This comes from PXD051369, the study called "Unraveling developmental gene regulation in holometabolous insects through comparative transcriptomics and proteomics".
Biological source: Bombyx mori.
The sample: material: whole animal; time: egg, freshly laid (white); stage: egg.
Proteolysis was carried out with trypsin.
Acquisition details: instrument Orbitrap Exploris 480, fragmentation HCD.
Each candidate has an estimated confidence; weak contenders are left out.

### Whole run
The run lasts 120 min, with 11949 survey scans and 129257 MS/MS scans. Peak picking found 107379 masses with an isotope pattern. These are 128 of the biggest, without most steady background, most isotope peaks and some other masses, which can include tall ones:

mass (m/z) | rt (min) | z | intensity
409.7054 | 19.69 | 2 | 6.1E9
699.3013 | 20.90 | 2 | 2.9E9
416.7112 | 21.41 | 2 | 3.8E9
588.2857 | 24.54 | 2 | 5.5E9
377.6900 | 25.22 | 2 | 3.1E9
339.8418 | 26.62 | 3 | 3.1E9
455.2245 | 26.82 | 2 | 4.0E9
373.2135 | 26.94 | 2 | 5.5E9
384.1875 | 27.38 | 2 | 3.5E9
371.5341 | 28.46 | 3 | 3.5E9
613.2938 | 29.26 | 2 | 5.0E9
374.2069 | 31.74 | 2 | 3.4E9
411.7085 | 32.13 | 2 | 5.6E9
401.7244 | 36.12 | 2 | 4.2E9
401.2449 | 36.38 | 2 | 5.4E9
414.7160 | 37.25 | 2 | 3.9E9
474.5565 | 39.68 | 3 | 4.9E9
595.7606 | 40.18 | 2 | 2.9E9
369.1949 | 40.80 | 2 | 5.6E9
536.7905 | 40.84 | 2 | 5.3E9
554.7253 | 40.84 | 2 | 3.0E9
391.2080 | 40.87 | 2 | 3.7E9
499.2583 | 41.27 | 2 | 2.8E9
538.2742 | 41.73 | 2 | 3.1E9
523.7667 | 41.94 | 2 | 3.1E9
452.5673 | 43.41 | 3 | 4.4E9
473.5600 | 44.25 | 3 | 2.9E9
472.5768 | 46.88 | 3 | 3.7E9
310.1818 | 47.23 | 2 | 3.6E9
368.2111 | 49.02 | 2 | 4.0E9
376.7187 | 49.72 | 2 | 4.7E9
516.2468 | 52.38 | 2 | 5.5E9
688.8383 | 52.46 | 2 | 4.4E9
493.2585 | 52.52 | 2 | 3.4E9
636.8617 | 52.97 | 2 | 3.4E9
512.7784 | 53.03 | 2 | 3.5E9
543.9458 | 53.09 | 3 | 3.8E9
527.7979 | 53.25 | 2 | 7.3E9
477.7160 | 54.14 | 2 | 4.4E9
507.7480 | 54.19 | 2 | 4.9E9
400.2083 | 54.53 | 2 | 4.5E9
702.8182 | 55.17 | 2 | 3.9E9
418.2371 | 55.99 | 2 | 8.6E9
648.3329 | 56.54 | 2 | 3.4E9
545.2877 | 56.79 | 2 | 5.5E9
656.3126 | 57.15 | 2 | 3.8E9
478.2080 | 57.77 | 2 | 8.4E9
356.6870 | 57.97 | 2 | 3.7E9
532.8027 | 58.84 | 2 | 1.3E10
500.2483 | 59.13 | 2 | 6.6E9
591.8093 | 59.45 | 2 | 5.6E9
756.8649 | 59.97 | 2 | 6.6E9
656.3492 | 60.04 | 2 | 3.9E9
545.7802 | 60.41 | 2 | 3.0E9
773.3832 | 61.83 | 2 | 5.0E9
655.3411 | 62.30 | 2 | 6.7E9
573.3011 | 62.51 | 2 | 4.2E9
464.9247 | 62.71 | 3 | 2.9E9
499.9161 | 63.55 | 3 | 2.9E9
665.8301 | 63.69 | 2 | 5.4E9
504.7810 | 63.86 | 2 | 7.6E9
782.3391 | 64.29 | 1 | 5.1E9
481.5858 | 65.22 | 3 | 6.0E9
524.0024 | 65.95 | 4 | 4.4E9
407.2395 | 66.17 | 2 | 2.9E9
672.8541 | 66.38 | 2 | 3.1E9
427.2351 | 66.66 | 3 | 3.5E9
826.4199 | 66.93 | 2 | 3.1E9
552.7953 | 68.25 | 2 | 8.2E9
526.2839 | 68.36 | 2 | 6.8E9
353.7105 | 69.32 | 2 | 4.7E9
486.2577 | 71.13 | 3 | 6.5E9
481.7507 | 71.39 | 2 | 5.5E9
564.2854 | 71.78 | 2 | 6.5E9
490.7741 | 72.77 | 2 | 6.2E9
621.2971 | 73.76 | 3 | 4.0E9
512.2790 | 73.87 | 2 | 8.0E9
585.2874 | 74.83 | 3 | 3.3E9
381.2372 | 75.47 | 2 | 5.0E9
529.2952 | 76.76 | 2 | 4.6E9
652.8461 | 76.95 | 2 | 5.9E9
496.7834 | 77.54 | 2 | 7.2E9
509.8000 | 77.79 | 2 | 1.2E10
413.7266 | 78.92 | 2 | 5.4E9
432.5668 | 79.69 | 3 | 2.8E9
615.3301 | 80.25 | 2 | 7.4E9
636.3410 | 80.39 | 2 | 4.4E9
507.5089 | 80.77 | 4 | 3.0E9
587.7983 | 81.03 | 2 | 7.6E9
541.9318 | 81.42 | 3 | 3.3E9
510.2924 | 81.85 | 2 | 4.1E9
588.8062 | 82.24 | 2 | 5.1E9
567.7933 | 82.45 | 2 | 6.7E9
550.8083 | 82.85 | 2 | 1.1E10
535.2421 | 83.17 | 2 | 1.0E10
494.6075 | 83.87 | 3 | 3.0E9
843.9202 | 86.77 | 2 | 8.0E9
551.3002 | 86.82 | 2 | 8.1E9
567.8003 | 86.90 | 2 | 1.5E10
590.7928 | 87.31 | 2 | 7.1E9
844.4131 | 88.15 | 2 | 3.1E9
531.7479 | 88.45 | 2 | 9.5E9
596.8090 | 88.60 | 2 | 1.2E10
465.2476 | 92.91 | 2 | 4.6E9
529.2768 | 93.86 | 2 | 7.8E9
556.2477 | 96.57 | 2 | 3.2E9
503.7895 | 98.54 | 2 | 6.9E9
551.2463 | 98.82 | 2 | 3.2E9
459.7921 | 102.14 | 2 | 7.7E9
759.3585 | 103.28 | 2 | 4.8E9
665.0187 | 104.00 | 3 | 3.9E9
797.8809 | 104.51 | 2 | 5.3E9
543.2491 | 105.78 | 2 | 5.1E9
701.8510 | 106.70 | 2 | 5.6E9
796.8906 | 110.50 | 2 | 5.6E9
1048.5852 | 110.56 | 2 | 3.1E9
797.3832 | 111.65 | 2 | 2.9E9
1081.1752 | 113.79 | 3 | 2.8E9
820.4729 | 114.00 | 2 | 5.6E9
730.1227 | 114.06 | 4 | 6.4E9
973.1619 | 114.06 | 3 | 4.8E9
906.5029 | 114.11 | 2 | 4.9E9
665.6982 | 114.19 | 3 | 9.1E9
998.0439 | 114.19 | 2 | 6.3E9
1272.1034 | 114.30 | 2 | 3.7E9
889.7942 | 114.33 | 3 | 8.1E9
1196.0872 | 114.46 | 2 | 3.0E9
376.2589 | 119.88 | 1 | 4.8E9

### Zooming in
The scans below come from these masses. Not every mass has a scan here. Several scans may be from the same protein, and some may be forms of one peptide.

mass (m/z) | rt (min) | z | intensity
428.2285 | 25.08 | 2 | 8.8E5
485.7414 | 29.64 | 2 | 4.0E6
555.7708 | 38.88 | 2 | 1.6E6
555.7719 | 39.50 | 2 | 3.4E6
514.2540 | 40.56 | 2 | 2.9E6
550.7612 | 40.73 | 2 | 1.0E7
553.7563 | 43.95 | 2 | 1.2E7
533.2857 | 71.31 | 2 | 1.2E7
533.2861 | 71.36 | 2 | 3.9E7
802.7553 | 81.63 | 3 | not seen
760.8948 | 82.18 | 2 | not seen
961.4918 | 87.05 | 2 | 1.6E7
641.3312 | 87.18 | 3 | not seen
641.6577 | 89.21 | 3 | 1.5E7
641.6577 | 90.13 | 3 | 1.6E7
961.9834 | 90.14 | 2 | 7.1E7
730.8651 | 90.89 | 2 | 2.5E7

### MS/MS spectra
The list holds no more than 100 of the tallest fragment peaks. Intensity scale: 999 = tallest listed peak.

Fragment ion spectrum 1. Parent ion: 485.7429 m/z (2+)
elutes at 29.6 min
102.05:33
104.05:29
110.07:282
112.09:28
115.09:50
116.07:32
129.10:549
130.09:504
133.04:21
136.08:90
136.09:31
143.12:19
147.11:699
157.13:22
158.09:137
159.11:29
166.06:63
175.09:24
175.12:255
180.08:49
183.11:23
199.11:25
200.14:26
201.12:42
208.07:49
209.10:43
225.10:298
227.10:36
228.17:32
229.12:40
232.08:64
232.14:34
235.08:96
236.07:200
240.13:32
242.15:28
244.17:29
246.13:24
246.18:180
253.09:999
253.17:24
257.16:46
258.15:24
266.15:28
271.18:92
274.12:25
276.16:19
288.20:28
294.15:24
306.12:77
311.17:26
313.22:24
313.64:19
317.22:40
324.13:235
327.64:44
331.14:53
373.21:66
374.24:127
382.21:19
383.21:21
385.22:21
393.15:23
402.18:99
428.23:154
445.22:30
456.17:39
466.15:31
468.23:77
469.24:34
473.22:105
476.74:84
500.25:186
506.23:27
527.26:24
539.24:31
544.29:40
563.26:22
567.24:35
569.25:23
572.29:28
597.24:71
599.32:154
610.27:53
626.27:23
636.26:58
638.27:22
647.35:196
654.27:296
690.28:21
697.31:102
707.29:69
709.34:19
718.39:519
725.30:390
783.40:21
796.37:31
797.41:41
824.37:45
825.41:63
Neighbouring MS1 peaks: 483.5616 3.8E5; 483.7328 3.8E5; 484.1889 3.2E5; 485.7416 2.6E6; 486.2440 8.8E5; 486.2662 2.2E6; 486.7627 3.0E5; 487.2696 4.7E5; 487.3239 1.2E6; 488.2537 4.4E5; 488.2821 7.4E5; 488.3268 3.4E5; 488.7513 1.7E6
Labelled peaks: 147.11: y1; 246.18: y2; 317.22: y3; 374.24: y4; 244.17: y5^2+; 647.35: y6; 718.39: y7; 428.23: y8^2+; 253.09: b2; 324.13: b3; 597.24: b5; 654.27: b6; 327.64: b6^2+; 725.30: b7; 824.37: b8; 129.10: y1-H2O; 130.09: y1-NH3; 228.17: y2-H2O; 235.08: b2-H2O; 306.12: b3-H2O; 466.15: b4-H2O; 636.26: b6-H2O; 707.29: b7-H2O; 225.10: a2; 569.25: a5; 626.27: a6; 697.31: a7; 796.37: a8; 476.74: parent-H2O^2+; 209.10: int HA; 232.08: int AC(cam); 242.15: int LGA; 246.13: int C(cam)L-CO; 274.12: int C(cam)L; 331.14: int C(cam)LG; 402.18: int AC(cam)LG; 110.07: imm H; 133.04: imm C(cam)
Candidate: DHAC(cam)LGAVK
ID confidence: 0.99
From: Apolipophorin protein (I, G1UIS8)

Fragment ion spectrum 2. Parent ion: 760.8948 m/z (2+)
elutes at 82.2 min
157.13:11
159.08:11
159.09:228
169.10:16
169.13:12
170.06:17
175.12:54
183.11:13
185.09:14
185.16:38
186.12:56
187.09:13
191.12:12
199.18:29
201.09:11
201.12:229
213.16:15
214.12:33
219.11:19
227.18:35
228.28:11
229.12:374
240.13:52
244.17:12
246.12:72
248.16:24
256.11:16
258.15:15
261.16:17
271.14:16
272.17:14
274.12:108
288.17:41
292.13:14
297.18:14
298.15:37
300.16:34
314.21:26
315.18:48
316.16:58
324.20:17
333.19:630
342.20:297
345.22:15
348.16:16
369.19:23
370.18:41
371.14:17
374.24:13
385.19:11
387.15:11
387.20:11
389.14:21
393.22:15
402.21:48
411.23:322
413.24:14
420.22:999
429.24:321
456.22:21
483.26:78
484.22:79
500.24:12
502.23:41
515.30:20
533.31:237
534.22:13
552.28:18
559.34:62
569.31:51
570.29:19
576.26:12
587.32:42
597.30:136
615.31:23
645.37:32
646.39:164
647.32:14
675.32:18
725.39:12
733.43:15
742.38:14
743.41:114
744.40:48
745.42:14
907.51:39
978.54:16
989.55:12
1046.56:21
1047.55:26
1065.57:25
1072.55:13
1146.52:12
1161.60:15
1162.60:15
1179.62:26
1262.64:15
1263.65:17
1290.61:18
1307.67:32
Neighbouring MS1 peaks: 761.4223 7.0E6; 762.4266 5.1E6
Labelled peaks: 175.12: y1; 907.51: y8; 978.54: y9; 1065.57: y10; 1179.62: y11; 1307.67: y13; 214.12: b2; 271.14: b3; 456.22: b5; 1047.55: y10-H2O; 1161.60: y11-H2O; 1162.60: y11-NH3; 186.12: a2
Candidate: NVGANSASSFAQLVR
ID confidence: 0.80
From: Apolipophorin protein (I, G1UIS8), if the peptide is right

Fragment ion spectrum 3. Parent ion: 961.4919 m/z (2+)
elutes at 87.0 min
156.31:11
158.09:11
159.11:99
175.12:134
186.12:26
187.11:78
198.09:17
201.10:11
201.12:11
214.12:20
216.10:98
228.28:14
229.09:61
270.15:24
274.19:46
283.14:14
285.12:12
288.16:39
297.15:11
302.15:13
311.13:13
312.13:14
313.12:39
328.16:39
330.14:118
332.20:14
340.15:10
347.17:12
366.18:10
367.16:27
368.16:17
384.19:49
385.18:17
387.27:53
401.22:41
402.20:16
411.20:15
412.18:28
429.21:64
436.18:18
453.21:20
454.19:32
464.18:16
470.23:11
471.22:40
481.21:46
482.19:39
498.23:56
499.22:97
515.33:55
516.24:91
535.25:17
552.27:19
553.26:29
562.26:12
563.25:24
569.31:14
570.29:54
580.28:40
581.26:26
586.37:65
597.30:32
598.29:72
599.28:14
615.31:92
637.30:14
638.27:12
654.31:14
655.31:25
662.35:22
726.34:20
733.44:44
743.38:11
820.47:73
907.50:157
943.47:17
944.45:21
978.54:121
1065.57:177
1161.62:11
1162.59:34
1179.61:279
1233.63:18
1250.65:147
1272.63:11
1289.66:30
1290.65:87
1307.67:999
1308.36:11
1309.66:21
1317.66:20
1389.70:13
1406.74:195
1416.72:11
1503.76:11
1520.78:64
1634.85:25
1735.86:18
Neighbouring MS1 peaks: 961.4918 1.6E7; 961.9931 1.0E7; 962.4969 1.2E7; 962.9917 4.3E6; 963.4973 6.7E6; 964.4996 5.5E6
Labelled peaks: 175.12: y1; 274.19: y2; 387.27: y3; 515.33: y4; 586.37: y5; 733.44: y6; 820.47: y7; 907.50: y8; 978.54: y9; 1065.57: y10; 1179.61: y11; 1250.65: y12; 1307.67: y13; 1406.74: y14; 1520.78: y15; 1735.86: y17; 187.11: b2; 288.16: b3; 402.20: b4; 516.24: b5; 615.31: b6; 743.38: b8; 944.45: b10; 158.09: y1-NH3; 1162.59: y11-NH3; 1233.63: y12-NH3; 1289.66: y13-H2O; 1290.65: y13-NH3; 1503.76: y15-NH3; 270.15: b3-H2O; 384.19: b4-H2O; 498.23: b5-H2O; 499.22: b5-NH3; 597.30: b6-H2O; 598.29: b6-NH3; 655.31: b7-NH3; 726.34: b8-NH3; 159.11: a2; 186.12: int NV-CO; 198.09: int TN-H2O; 201.10: int NN-CO; 201.12: int VT; 214.12: int NV; 216.10: int TN; 229.09: int NN; 312.13: int TNN-H2O; 328.16: int NNV; 330.14: int TNN; 429.21: int VTNN
Candidate: SVTNNVGANSASSFAQLVR
ID confidence: 0.99
From: Apolipophorin protein (I, G1UIS8)

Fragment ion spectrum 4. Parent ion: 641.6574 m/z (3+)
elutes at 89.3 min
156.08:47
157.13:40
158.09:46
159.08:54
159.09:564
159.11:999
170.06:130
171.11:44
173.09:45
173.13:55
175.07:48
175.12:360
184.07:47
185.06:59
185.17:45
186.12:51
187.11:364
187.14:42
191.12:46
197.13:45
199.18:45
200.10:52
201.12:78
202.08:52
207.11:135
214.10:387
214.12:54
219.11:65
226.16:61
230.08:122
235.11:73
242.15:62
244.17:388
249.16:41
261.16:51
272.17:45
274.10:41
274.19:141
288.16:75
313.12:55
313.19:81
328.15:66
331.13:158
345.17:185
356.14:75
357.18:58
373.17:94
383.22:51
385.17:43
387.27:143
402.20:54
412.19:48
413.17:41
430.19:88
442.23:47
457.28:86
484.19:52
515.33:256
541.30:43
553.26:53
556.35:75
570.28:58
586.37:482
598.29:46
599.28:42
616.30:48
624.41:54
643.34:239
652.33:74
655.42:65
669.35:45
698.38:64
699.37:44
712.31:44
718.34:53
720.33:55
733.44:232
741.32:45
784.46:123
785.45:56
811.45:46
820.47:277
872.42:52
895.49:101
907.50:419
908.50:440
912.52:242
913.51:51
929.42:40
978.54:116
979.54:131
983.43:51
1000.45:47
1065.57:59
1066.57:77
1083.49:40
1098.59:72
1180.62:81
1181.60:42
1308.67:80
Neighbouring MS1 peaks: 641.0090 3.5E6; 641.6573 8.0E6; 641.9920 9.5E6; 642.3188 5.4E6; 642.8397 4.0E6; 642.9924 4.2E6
Labelled peaks: 175.12: y1; 274.19: y2; 387.27: y3; 515.33: y4; 586.37: y5; 733.44: y6; 820.47: y7; 907.50: y8; 978.54: y9; 1065.57: y10; 187.11: b2; 288.16: b3; 616.30: b6; 158.09: y1-NH3; 385.17: b4-H2O; 598.29: b6-H2O; 159.11: a2; 313.12: int TN(deam)N-H2O; 313.19: int AQL; 331.13: int TN(deam)N; 430.19: int VTN(deam)N; 908.50: y8 13C; 979.54: y9 13C; 1066.57: y10 13C
Candidate: SVTN(deam)NVGANSASSFAQLVR
ID confidence: 0.50
Other possibilities: SVTNN(deam)VGANSASSFAQLVR - 0.35; SVTNNVGAN(deam)SASSFAQLVR - 0.10
Positional isomers that this scan does not fully resolve.
From: Apolipophorin protein (I, G1UIS8)

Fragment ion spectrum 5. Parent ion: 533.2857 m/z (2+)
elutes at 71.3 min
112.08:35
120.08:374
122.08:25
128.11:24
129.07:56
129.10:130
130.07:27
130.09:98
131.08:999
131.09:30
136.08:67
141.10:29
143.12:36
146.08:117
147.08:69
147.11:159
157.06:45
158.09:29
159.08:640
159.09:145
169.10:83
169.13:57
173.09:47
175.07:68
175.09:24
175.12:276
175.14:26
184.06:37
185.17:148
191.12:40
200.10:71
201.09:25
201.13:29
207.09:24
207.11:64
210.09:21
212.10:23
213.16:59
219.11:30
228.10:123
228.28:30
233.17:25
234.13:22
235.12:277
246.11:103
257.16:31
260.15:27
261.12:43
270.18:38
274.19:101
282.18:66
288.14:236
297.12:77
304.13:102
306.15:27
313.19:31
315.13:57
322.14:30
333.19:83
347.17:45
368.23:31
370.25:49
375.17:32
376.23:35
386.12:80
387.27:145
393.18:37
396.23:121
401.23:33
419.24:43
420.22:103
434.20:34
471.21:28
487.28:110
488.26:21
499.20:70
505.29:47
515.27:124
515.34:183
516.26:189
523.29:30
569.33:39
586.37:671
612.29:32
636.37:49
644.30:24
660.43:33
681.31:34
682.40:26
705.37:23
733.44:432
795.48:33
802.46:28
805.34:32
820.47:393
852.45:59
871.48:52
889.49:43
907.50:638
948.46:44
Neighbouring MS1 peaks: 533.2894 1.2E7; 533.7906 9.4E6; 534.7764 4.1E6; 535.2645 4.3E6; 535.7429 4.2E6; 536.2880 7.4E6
Relative to scan 3, the neutral mass is about 856.41 Da lighter. Shared peaks include scan 3's y1, y2, y3, y4, y5, y6, y7 and y8.
Labelled peaks: 175.12: y1; 274.19: y2; 387.27: y3; 515.34: y4; 586.37: y5; 733.44: y6; 820.47: y7; 907.50: y8; 159.08: b2; 246.11: b3; 158.09: y1-NH3; 257.16: y2-NH3; 370.25: y3-NH3; 802.46: y7-H2O; 889.49: y8-H2O; 228.10: b3-H2O; 315.13: b4-H2O; 131.08: a2; 147.08: int SS-CO; 157.06: int SS-H2O; 175.07: int SS; 185.17: int LV-CO; 191.12: int FA-CO; 200.10: int AQ; 213.16: int LV; 219.11: int FA; 304.13: int SSF-H2O; 313.19: int AQL; 322.14: int SSF; 347.17: int FAQ; 393.18: int ASSF; 434.20: int SFAQ; 120.08: imm F
Candidate: SASSFAQLVR
ID confidence: 0.99
From: Apolipophorin protein (I, G1UIS8)

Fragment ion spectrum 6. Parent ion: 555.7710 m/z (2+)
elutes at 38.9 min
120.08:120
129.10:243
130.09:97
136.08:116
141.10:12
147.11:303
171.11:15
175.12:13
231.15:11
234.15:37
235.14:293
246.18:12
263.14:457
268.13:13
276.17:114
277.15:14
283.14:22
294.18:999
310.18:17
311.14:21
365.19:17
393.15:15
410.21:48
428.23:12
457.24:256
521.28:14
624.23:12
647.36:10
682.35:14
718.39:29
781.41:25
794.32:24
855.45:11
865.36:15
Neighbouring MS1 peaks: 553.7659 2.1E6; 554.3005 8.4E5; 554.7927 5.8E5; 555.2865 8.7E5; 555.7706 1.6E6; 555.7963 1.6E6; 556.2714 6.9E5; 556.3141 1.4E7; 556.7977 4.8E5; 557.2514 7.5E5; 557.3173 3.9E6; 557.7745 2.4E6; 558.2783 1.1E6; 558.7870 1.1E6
Relative to scan 1, this peptide measures about 140.06 Da heavier. Shared peaks include that scan's y1, y2, y6, y7 and y8^2+. Shifted by that mass: scan 1's b2 to 393.15 (b3 here), b6 to 794.32 (b7 here), b7 to 865.36 (b8 here).
Labelled peaks: 147.11: y1; 246.18: y2; 647.36: y6; 718.39: y7; 855.45: y8; 428.23: y8^2+; 393.15: b3; 624.23: b5; 794.32: b7; 865.36: b8; 129.10: y1-H2O; 130.09: y1-NH3
Candidate: (+26)-NDHAC(cam)LGAVK
ID confidence: 0.80
From: Apolipophorin protein (I, G1UIS8), if the peptide is right

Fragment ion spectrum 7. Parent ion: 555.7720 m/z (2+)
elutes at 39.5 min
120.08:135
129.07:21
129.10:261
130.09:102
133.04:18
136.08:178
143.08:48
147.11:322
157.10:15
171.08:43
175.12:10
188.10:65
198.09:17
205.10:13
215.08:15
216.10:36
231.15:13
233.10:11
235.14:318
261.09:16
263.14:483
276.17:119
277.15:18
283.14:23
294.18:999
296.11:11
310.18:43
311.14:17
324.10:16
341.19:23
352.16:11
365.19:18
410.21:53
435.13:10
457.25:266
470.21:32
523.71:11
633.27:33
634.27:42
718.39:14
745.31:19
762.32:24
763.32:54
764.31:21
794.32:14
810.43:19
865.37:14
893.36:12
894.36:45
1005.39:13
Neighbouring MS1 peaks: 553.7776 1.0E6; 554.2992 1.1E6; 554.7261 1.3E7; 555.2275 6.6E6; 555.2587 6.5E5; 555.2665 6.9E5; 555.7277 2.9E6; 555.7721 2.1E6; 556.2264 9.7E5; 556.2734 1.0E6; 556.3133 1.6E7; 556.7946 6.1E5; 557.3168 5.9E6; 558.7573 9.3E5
Labelled peaks: 147.11: y1; 718.39: y7; 794.32: b7; 865.37: b8; 129.10: y1-H2O; 130.09: y1-NH3; 133.04: imm C(cam)
Candidate: (+26)-NDHAC(cam)LGAVK
ID confidence: 0.35
From: Apolipophorin protein (I, G1UIS8), if the peptide is right

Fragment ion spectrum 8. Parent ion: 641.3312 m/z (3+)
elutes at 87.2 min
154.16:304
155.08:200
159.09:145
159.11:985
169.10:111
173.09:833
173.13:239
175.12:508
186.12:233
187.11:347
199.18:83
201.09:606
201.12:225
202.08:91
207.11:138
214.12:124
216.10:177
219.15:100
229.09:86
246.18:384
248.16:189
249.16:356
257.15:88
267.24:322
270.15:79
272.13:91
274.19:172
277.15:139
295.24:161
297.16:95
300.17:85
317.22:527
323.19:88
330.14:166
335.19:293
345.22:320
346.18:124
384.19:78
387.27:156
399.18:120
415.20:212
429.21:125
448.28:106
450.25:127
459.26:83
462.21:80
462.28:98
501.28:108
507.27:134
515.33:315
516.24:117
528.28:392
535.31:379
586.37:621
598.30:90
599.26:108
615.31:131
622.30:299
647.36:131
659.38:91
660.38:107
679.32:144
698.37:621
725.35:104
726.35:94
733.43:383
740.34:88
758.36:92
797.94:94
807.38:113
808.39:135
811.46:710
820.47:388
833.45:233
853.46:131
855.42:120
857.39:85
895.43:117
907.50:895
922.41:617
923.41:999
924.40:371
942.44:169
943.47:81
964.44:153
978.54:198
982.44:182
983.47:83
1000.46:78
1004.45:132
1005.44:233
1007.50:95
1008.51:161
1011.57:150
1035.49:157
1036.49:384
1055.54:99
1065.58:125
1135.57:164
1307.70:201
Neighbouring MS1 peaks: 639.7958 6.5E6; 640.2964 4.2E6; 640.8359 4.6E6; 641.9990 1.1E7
The same neutral mass as scan 3, at another charge and at about the same time. Shared peaks include that scan's y3, y4, y5, y6, y7, y8, y9 and y10.
Labelled peaks: 175.12: y1; 274.19: y2; 387.27: y3; 515.33: y4; 586.37: y5; 733.43: y6; 820.47: y7; 907.50: y8; 978.54: y9; 1065.58: y10; 187.11: b2; 516.24: b5; 615.31: b6; 169.10: b2-H2O; 270.15: b3-H2O; 384.19: b4-H2O; 725.35: b8-H2O; 726.35: b8-NH3; 159.11: a2; 330.14: int TNN; 429.21: int VTNN
Candidate: SVTNNVGANSASSFAQLVR
ID confidence: 0.99
From: Apolipophorin protein (I, G1UIS8)

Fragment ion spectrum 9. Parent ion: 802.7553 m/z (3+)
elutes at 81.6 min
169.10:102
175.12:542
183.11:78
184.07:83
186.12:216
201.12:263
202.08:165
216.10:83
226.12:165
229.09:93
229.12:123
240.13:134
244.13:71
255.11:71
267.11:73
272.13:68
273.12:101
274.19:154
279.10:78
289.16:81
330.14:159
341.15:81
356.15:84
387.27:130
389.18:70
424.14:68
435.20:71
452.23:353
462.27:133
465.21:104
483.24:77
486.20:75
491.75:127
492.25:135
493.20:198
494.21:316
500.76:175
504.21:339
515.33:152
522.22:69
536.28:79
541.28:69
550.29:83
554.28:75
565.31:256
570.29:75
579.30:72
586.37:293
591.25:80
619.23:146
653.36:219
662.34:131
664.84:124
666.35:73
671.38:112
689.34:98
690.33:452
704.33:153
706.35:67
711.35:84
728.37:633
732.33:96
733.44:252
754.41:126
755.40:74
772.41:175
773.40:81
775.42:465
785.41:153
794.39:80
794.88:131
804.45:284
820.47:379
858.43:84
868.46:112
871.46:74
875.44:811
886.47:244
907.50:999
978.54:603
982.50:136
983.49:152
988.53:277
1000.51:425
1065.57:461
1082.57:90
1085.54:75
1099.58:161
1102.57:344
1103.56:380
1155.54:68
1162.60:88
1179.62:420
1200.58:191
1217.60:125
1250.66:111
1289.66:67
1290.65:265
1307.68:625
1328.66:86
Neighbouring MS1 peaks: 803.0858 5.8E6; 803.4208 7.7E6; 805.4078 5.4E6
Against scan 8, this peptide measures about 484.27 Da heavier. Shared peaks include that scan's y3, y4, y5, y6, y7, y8, y9 and y10. Moved by the same mass: that scan's b2 to 671.38 (b6 here), b5 to 1000.51 (b9 here), b6 to 1099.58 (b10 here).
Labelled peaks: 175.12: y1; 274.19: y2; 387.27: y3; 515.33: y4; 586.37: y5; 733.44: y6; 820.47: y7; 907.50: y8; 978.54: y9; 1065.57: y10; 1179.62: y11; 1250.66: y12; 1307.68: y13; 229.12: b2; 671.38: b6; 886.47: b8; 1000.51: b9; 500.76: b9^2+; 1099.58: b10; 550.29: b10^2+; 1162.60: y11-NH3; 1289.66: y13-H2O; 1290.65: y13-NH3; 653.36: b6-H2O; 754.41: b7-H2O; 755.40: b7-NH3; 868.46: b8-H2O; 982.50: b9-H2O; 983.49: b9-NH3; 491.75: b9-H2O^2+; 492.25: b9-NH3^2+; 541.28: b10-H2O^2+; 570.29: b11-NH3^2+; 662.34: b13-H2O^2+; 706.35: b14-NH3^2+; 201.12: a2; 184.07: int NS-H2O; 202.08: int NS; 216.10: int TN; 229.09: int NN; 255.11: int ANS-H2O; 273.12: int ANS; 330.14: int TNN
Candidate: EVAK(cam)SVTNNVGANSASSFAQLVR
ID confidence: 0.70
From: Apolipophorin protein (I, G1UIS8), if the peptide is right

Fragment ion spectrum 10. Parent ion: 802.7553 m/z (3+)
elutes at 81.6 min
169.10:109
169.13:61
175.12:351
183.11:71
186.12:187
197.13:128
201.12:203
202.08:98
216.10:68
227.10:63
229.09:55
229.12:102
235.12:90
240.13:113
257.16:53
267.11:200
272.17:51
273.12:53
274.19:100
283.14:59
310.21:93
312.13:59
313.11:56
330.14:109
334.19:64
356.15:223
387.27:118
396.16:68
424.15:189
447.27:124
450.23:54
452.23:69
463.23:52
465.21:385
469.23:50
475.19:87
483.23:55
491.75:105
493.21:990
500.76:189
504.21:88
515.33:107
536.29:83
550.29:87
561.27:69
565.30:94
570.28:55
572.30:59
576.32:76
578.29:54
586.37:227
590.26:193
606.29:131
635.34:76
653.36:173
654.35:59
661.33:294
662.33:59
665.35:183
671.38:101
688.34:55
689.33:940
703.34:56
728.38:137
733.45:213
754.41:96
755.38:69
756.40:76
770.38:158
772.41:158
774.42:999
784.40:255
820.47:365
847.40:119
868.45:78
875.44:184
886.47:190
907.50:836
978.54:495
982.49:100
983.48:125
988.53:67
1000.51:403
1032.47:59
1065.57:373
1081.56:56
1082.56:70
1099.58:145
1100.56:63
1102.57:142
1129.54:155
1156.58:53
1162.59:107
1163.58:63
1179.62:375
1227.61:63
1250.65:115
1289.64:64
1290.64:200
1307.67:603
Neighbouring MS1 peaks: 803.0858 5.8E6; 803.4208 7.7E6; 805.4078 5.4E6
Relative to scan 8, the neutral mass is about 484.27 Da heavier. Recurring here: scan 8's y3, y4, y5, y6, y7, y8, y9 and y10. Shifted by that mass: that scan's b2 to 671.38 (b6 here), b5 to 1000.51 (b9 here), b6 to 1099.58 (b10 here).
Labelled peaks: 175.12: y1; 274.19: y2; 387.27: y3; 515.33: y4; 586.37: y5; 733.45: y6; 820.47: y7; 907.50: y8; 978.54: y9; 1065.57: y10; 1179.62: y11; 1250.65: y12; 1307.67: y13; 868.45: y17^2+; 229.12: b2; 572.30: b5; 671.38: b6; 772.41: b7; 886.47: b8; 1000.51: b9; 500.76: b9^2+; 1099.58: b10; 550.29: b10^2+; 1156.58: b11; 1227.61: b12; 257.16: y2-NH3; 1162.59: y11-NH3; 1289.64: y13-H2O; 1290.64: y13-NH3; 653.36: b6-H2O; 654.35: b6-NH3; 754.41: b7-H2O; 755.38: b7-NH3; 982.49: b9-H2O; 983.48: b9-NH3; 491.75: b9-H2O^2+; 1081.56: b10-H2O; 1082.56: b10-NH3; 570.28: b11-NH3^2+; 662.33: b13-H2O^2+; 201.12: a2; 202.08: int NS; 216.10: int TN; 229.09: int NN; 273.12: int ANS; 312.13: int TNN-H2O; 330.14: int TNN
Candidate: EVAK(cam)SVTNNVGANSASSFAQLVR
ID confidence: 0.70
From: Apolipophorin protein (I, G1UIS8), if the peptide is right

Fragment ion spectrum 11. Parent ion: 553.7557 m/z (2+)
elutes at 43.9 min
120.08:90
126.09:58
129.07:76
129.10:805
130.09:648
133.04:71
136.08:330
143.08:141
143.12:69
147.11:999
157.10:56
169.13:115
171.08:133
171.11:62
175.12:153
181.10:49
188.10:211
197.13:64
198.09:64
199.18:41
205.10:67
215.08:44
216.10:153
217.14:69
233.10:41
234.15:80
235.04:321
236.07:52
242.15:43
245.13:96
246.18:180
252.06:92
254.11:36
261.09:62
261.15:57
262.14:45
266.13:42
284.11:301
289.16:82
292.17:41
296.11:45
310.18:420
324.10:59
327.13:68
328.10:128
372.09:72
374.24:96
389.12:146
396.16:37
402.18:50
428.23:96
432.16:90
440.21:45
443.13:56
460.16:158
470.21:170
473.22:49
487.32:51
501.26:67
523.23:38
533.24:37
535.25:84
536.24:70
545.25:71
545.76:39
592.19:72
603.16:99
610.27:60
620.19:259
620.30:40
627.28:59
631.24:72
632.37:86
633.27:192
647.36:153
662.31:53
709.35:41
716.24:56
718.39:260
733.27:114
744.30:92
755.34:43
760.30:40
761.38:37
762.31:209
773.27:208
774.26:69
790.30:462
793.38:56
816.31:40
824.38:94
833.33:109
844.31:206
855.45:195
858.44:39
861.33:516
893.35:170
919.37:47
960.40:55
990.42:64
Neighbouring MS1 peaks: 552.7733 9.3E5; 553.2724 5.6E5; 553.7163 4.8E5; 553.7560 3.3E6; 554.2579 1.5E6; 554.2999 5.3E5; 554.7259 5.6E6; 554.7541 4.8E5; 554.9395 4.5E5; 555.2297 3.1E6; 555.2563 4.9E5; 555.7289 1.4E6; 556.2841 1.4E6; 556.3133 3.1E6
Relative to scan 1, the neutral mass is about 136.03 Da heavier. The peaks in common include scan 1's y1, y2, y4, y6, y7 and y8^2+. Shifted by that mass: scan 1's b2 to 389.12 (b3 here), b3 to 460.16 (b4 here), b5 to 733.27 (b6 here), b6 to 790.30 (b7 here), b7 to 861.33 (b8 here).
Labelled peaks: 147.11: y1; 246.18: y2; 374.24: y4; 487.32: y5; 647.36: y6; 718.39: y7; 855.45: y8; 428.23: y8^2+; 252.06: b2; 389.12: b3; 460.16: b4; 620.19: b5; 733.27: b6; 790.30: b7; 861.33: b8; 960.40: b9; 129.10: y1-H2O; 130.09: y1-NH3; 235.04: b2-NH3; 372.09: b3-NH3; 443.13: b4-NH3; 603.16: b5-NH3; 716.24: b6-NH3; 773.27: b7-NH3; 844.31: b8-NH3; 432.16: a4; 592.19: a5; 833.33: a8; 545.25: parent-NH3^2+; 129.07: int GA; 143.12: int LG-CO; 171.11: int LG; 242.15: int LGA; 402.18: int AC(cam)LG; 133.04: imm C(cam)
Candidate: NDHAC(cam)LGAVK with a sodium ion in place of a proton (+21.982 Da); the site is not settled
ID confidence: 0.90
From: Apolipophorin protein (I, G1UIS8)

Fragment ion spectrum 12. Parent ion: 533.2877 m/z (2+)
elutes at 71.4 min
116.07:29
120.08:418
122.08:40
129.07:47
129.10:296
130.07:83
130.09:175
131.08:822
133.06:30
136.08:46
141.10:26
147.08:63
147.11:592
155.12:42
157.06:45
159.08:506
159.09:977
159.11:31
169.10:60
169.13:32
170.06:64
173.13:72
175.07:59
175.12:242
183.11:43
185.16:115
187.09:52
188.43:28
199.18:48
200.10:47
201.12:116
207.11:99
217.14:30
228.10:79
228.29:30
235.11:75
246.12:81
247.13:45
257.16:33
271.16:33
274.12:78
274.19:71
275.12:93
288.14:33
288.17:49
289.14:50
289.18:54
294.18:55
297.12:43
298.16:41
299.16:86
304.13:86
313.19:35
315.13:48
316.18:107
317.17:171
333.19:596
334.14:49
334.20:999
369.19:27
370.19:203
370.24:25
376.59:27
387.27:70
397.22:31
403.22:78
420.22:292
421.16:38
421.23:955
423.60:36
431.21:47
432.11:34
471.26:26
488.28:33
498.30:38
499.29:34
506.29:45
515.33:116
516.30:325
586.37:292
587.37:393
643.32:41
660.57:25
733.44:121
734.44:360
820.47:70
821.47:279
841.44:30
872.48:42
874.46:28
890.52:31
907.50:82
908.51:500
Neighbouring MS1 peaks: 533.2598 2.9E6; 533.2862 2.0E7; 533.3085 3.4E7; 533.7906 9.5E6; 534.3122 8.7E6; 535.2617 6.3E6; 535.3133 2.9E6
The same precursor as scan 5 and at about the same time. Shared peaks include scan 5's y1, y2, y3, y4, y5, y6, y7 and y8.
Labelled peaks: 175.12: y1; 274.19: y2; 387.27: y3; 515.33: y4; 586.37: y5; 733.44: y6; 820.47: y7; 907.50: y8; 159.08: b2; 257.16: y2-NH3; 370.24: y3-NH3; 498.30: y4-NH3; 228.10: b3-H2O; 315.13: b4-H2O; 131.08: a2; 313.19: int AQL; 120.08: imm F
Candidate: SASSFAQLVR
ID confidence: 0.99
From: Apolipophorin protein (I, G1UIS8)

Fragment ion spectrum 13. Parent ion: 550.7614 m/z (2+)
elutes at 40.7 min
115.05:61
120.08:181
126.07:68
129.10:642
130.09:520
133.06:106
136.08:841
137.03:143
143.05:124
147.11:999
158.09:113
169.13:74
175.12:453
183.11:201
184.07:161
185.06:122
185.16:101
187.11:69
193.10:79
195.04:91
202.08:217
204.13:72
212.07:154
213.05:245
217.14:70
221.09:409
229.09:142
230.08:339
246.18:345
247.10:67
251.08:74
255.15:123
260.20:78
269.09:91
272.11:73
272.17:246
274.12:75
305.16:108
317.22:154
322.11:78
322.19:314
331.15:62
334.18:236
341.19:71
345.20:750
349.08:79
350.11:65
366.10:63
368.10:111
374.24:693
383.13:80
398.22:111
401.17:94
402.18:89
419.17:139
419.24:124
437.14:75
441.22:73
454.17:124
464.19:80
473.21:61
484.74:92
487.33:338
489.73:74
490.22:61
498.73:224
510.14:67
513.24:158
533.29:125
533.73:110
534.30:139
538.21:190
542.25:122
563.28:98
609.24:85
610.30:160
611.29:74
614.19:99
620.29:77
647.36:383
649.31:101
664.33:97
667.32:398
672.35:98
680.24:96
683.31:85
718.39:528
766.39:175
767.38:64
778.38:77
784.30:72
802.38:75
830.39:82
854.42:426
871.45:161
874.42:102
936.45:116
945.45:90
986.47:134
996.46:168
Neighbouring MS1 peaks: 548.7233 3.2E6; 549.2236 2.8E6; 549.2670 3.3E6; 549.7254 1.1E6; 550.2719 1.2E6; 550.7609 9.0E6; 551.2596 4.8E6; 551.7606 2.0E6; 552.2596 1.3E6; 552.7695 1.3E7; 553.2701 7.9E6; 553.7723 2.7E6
Compared with scan 11, the neutral mass is about 5.99 Da lighter. The peaks in common include that scan's y1, y2, y4, y5, y6 and y7. Moved by the same mass: scan 11's b3 to 383.13, b4 to 454.17, b7 to 784.30.
Labelled peaks: 147.11: y1; 246.18: y2; 317.22: y3; 374.24: y4; 487.33: y5; 647.36: y6; 718.39: y7; 871.45: y8; 986.47: y9; 230.08: b2; 383.13: b3; 454.17: b4; 784.30: b7; 129.10: y1-H2O; 130.09: y1-NH3; 854.42: y8-NH3; 484.74: y9-H2O^2+; 212.07: b2-H2O; 213.05: b2-NH3; 366.10: b3-NH3; 437.14: b4-NH3; 419.17: b8-H2O^2+; 202.08: a2; 331.15: int C(cam)LG; 402.18: int AC(cam)LG
Candidate: NDH(ox)AC(cam)LGAVK
ID confidence: 0.90
From: Apolipophorin protein (I, G1UIS8)

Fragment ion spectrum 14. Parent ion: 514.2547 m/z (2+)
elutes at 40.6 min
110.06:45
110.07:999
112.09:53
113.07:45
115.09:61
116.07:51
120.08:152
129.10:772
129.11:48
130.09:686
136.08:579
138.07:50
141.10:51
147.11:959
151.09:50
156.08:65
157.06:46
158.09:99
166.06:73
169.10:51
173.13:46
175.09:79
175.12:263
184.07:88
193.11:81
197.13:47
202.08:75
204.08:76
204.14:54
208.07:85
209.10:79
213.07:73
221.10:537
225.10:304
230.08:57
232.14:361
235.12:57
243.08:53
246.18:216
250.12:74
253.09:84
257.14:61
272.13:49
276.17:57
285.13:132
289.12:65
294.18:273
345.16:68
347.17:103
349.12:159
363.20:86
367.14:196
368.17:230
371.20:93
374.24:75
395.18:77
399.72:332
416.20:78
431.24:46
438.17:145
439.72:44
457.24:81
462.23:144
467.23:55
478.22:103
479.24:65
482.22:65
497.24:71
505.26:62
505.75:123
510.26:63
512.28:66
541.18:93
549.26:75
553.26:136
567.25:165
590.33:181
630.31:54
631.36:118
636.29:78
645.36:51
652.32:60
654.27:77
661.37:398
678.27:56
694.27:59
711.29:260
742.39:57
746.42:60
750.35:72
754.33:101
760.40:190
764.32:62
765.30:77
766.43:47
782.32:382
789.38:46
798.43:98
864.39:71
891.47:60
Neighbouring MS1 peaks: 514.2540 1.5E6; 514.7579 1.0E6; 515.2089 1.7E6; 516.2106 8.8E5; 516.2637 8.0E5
Compared with scan 1, the neutral mass is about 57.02 Da heavier. Recurring here: that scan's y1, y2 and y4. Moved by the same mass: scan 1's b5 to 654.27 (b6 here), b6 to 711.29 (b7 here), b7 to 782.32 (b8 here).
Labelled peaks: 147.11: y1; 246.18: y2; 374.24: y4; 590.33: y6; 661.37: y7; 798.43: y8; 399.72: y8^2+; 457.24: y9^2+; 230.08: b2; 367.14: b3; 438.17: b4; 541.18: b5; 654.27: b6; 711.29: b7; 782.32: b8; 129.10: y1-H2O; 130.09: y1-NH3; 349.12: b3-H2O; 764.32: b8-H2O; 765.30: b8-NH3; 202.08: a2; 754.33: a8; 505.75: parent-NH3^2+; 209.10: int HA; 225.10: int DH-CO; 253.09: int DH; 345.16: int ACLG; 110.07: imm H
Candidate: NDHACLGAVK
ID confidence: 0.99
From: Apolipophorin protein (I, G1UIS8)

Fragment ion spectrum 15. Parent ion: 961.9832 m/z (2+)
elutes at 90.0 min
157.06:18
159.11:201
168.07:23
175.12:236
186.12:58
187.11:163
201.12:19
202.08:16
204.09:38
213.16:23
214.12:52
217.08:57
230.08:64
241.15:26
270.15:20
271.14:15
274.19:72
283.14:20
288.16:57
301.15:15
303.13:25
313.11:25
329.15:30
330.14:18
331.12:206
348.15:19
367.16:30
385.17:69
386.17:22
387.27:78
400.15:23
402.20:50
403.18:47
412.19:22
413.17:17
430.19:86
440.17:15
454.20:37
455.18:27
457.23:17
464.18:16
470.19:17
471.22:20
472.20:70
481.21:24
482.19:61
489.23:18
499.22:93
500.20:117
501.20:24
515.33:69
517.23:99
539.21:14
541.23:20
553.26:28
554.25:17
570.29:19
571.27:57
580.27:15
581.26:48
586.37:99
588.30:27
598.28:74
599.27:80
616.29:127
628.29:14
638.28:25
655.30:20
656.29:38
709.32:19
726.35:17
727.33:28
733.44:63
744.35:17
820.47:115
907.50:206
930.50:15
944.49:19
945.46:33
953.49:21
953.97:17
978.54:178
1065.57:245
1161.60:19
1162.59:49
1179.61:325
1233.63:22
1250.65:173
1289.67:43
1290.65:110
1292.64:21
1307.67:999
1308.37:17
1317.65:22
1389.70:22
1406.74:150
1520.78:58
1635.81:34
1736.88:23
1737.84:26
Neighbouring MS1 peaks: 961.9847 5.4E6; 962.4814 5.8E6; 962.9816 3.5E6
Compared with scan 8, the neutral mass is about 0.98 Da heavier. Recurring here: that scan's y3, y4, y5, y6, y7, y8, y9 and y10. Shifted by that mass: scan 8's b5 to 517.23, b6 to 616.29.
Labelled peaks: 175.12: y1; 274.19: y2; 387.27: y3; 515.33: y4; 586.37: y5; 733.44: y6; 820.47: y7; 907.50: y8; 978.54: y9; 1065.57: y10; 1179.61: y11; 1250.65: y12; 1307.67: y13; 1406.74: y14; 1520.78: y15; 1635.81: y16; 187.11: b2; 288.16: b3; 403.18: b4; 517.23: b5; 616.29: b6; 744.35: b8; 1161.60: y11-H2O; 1162.59: y11-NH3; 1233.63: y12-NH3; 1289.67: y13-H2O; 1290.65: y13-NH3; 270.15: b3-H2O; 385.17: b4-H2O; 499.22: b5-H2O; 500.20: b5-NH3; 598.28: b6-H2O; 599.27: b6-NH3; 655.30: b7-H2O; 656.29: b7-NH3; 726.35: b8-H2O; 727.33: b8-NH3; 159.11: a2; 489.23: a5; 588.30: a6; 186.12: int NV-CO; 201.12: int VT; 202.08: int NS; 213.16: int LV; 214.12: int NV; 217.08: int TN(deam); 230.08: int N(deam)N; 271.14: int NVG; 313.11: int TN(deam)N-H2O; 329.15: int N(deam)NV; 330.14: int GANS; 331.12: int TN(deam)N; 386.17: int N(deam)NVG; 430.19: int VTN(deam)N
Candidate: SVTN(deam)NVGANSASSFAQLVR
ID confidence: 0.99
From: Apolipophorin protein (I, G1UIS8)

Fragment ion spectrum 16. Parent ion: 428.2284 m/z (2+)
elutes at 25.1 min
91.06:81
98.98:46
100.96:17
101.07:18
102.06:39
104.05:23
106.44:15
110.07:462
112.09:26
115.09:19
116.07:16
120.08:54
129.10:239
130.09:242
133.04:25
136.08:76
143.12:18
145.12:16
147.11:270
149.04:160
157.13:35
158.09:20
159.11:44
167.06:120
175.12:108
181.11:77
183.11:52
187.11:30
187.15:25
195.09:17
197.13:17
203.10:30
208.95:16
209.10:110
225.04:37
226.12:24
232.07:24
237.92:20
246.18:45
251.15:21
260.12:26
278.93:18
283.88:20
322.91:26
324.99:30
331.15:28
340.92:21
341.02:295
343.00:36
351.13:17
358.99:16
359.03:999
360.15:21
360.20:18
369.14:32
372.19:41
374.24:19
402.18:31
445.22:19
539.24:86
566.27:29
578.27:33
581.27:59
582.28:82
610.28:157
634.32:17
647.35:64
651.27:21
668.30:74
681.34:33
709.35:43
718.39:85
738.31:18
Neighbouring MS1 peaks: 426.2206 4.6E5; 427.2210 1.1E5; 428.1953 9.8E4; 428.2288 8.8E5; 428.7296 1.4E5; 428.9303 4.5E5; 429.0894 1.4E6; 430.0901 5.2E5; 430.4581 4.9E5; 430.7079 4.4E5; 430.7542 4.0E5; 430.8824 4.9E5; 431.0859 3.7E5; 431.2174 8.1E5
Relative to scan 1, the neutral mass is about 115.03 Da lighter. Shared peaks include that scan's y1, y2, y4, y6 and y7. Moved by the same mass: that scan's b3 to 209.10 (b2 here), b6 to 539.24 (b5 here), b7 to 610.28 (b6 here), b8 to 709.35 (b7 here).
Labelled peaks: 147.11: y1; 246.18: y2; 374.24: y4; 647.35: y6; 718.39: y7; 209.10: b2; 369.14: b3; 539.24: b5; 610.28: b6; 709.35: b7; 129.10: y1-H2O; 130.09: y1-NH3; 351.13: b3-H2O; 181.11: a2; 582.28: a6; 331.15: int C(cam)LG; 402.18: int AC(cam)LG; 110.07: imm H; 133.04: imm C(cam)
Candidate: HAC(cam)LGAVK
ID confidence: 0.99
From: Apolipophorin protein (I, G1UIS8)

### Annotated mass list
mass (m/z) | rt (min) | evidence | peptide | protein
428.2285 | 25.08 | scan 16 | HAC(cam)LGAVK | I
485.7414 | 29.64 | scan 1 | DHAC(cam)LGAVK | I
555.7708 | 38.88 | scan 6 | (+26)-NDHAC(cam)LGAVK (uncertain) | I, if the peptide is right
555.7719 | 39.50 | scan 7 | (+26)-NDHAC(cam)LGAVK (only a guess) | I, if the peptide is right
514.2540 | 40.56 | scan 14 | NDHACLGAVK | I
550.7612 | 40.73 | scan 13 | NDH(ox)AC(cam)LGAVK | I
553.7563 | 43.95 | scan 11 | NDHAC(cam)LGAVK + a sodium ion in place of a proton (+21.982 Da) (site open) | I
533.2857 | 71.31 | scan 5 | SASSFAQLVR | I
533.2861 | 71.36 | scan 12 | SASSFAQLVR | I
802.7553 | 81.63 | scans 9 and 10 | EVAK(cam)SVTNNVGANSASSFAQLVR (uncertain) | I, if the peptide is right
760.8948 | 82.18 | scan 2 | NVGANSASSFAQLVR (uncertain) | I, if the peptide is right
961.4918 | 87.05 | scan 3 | SVTNNVGANSASSFAQLVR | I
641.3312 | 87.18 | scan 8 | SVTNNVGANSASSFAQLVR | I
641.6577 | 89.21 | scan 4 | SVTN(deam)NVGANSASSFAQLVR (site uncertain) | I
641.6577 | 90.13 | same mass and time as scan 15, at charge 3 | SVTN(deam)NVGANSASSFAQLVR | I
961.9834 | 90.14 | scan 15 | SVTN(deam)NVGANSASSFAQLVR | I
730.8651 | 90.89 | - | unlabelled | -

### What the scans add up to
- Scans 1, 3, 4, 5, 8, 11, 12, 13, 14, 15 and 16: 5 peptides of Apolipophorin protein (I, G1UIS8). These scans cover residues 290-299 and 304-322 of its 3317 residues. Scans 2, 6, 7, 9 and 10 may belong here too.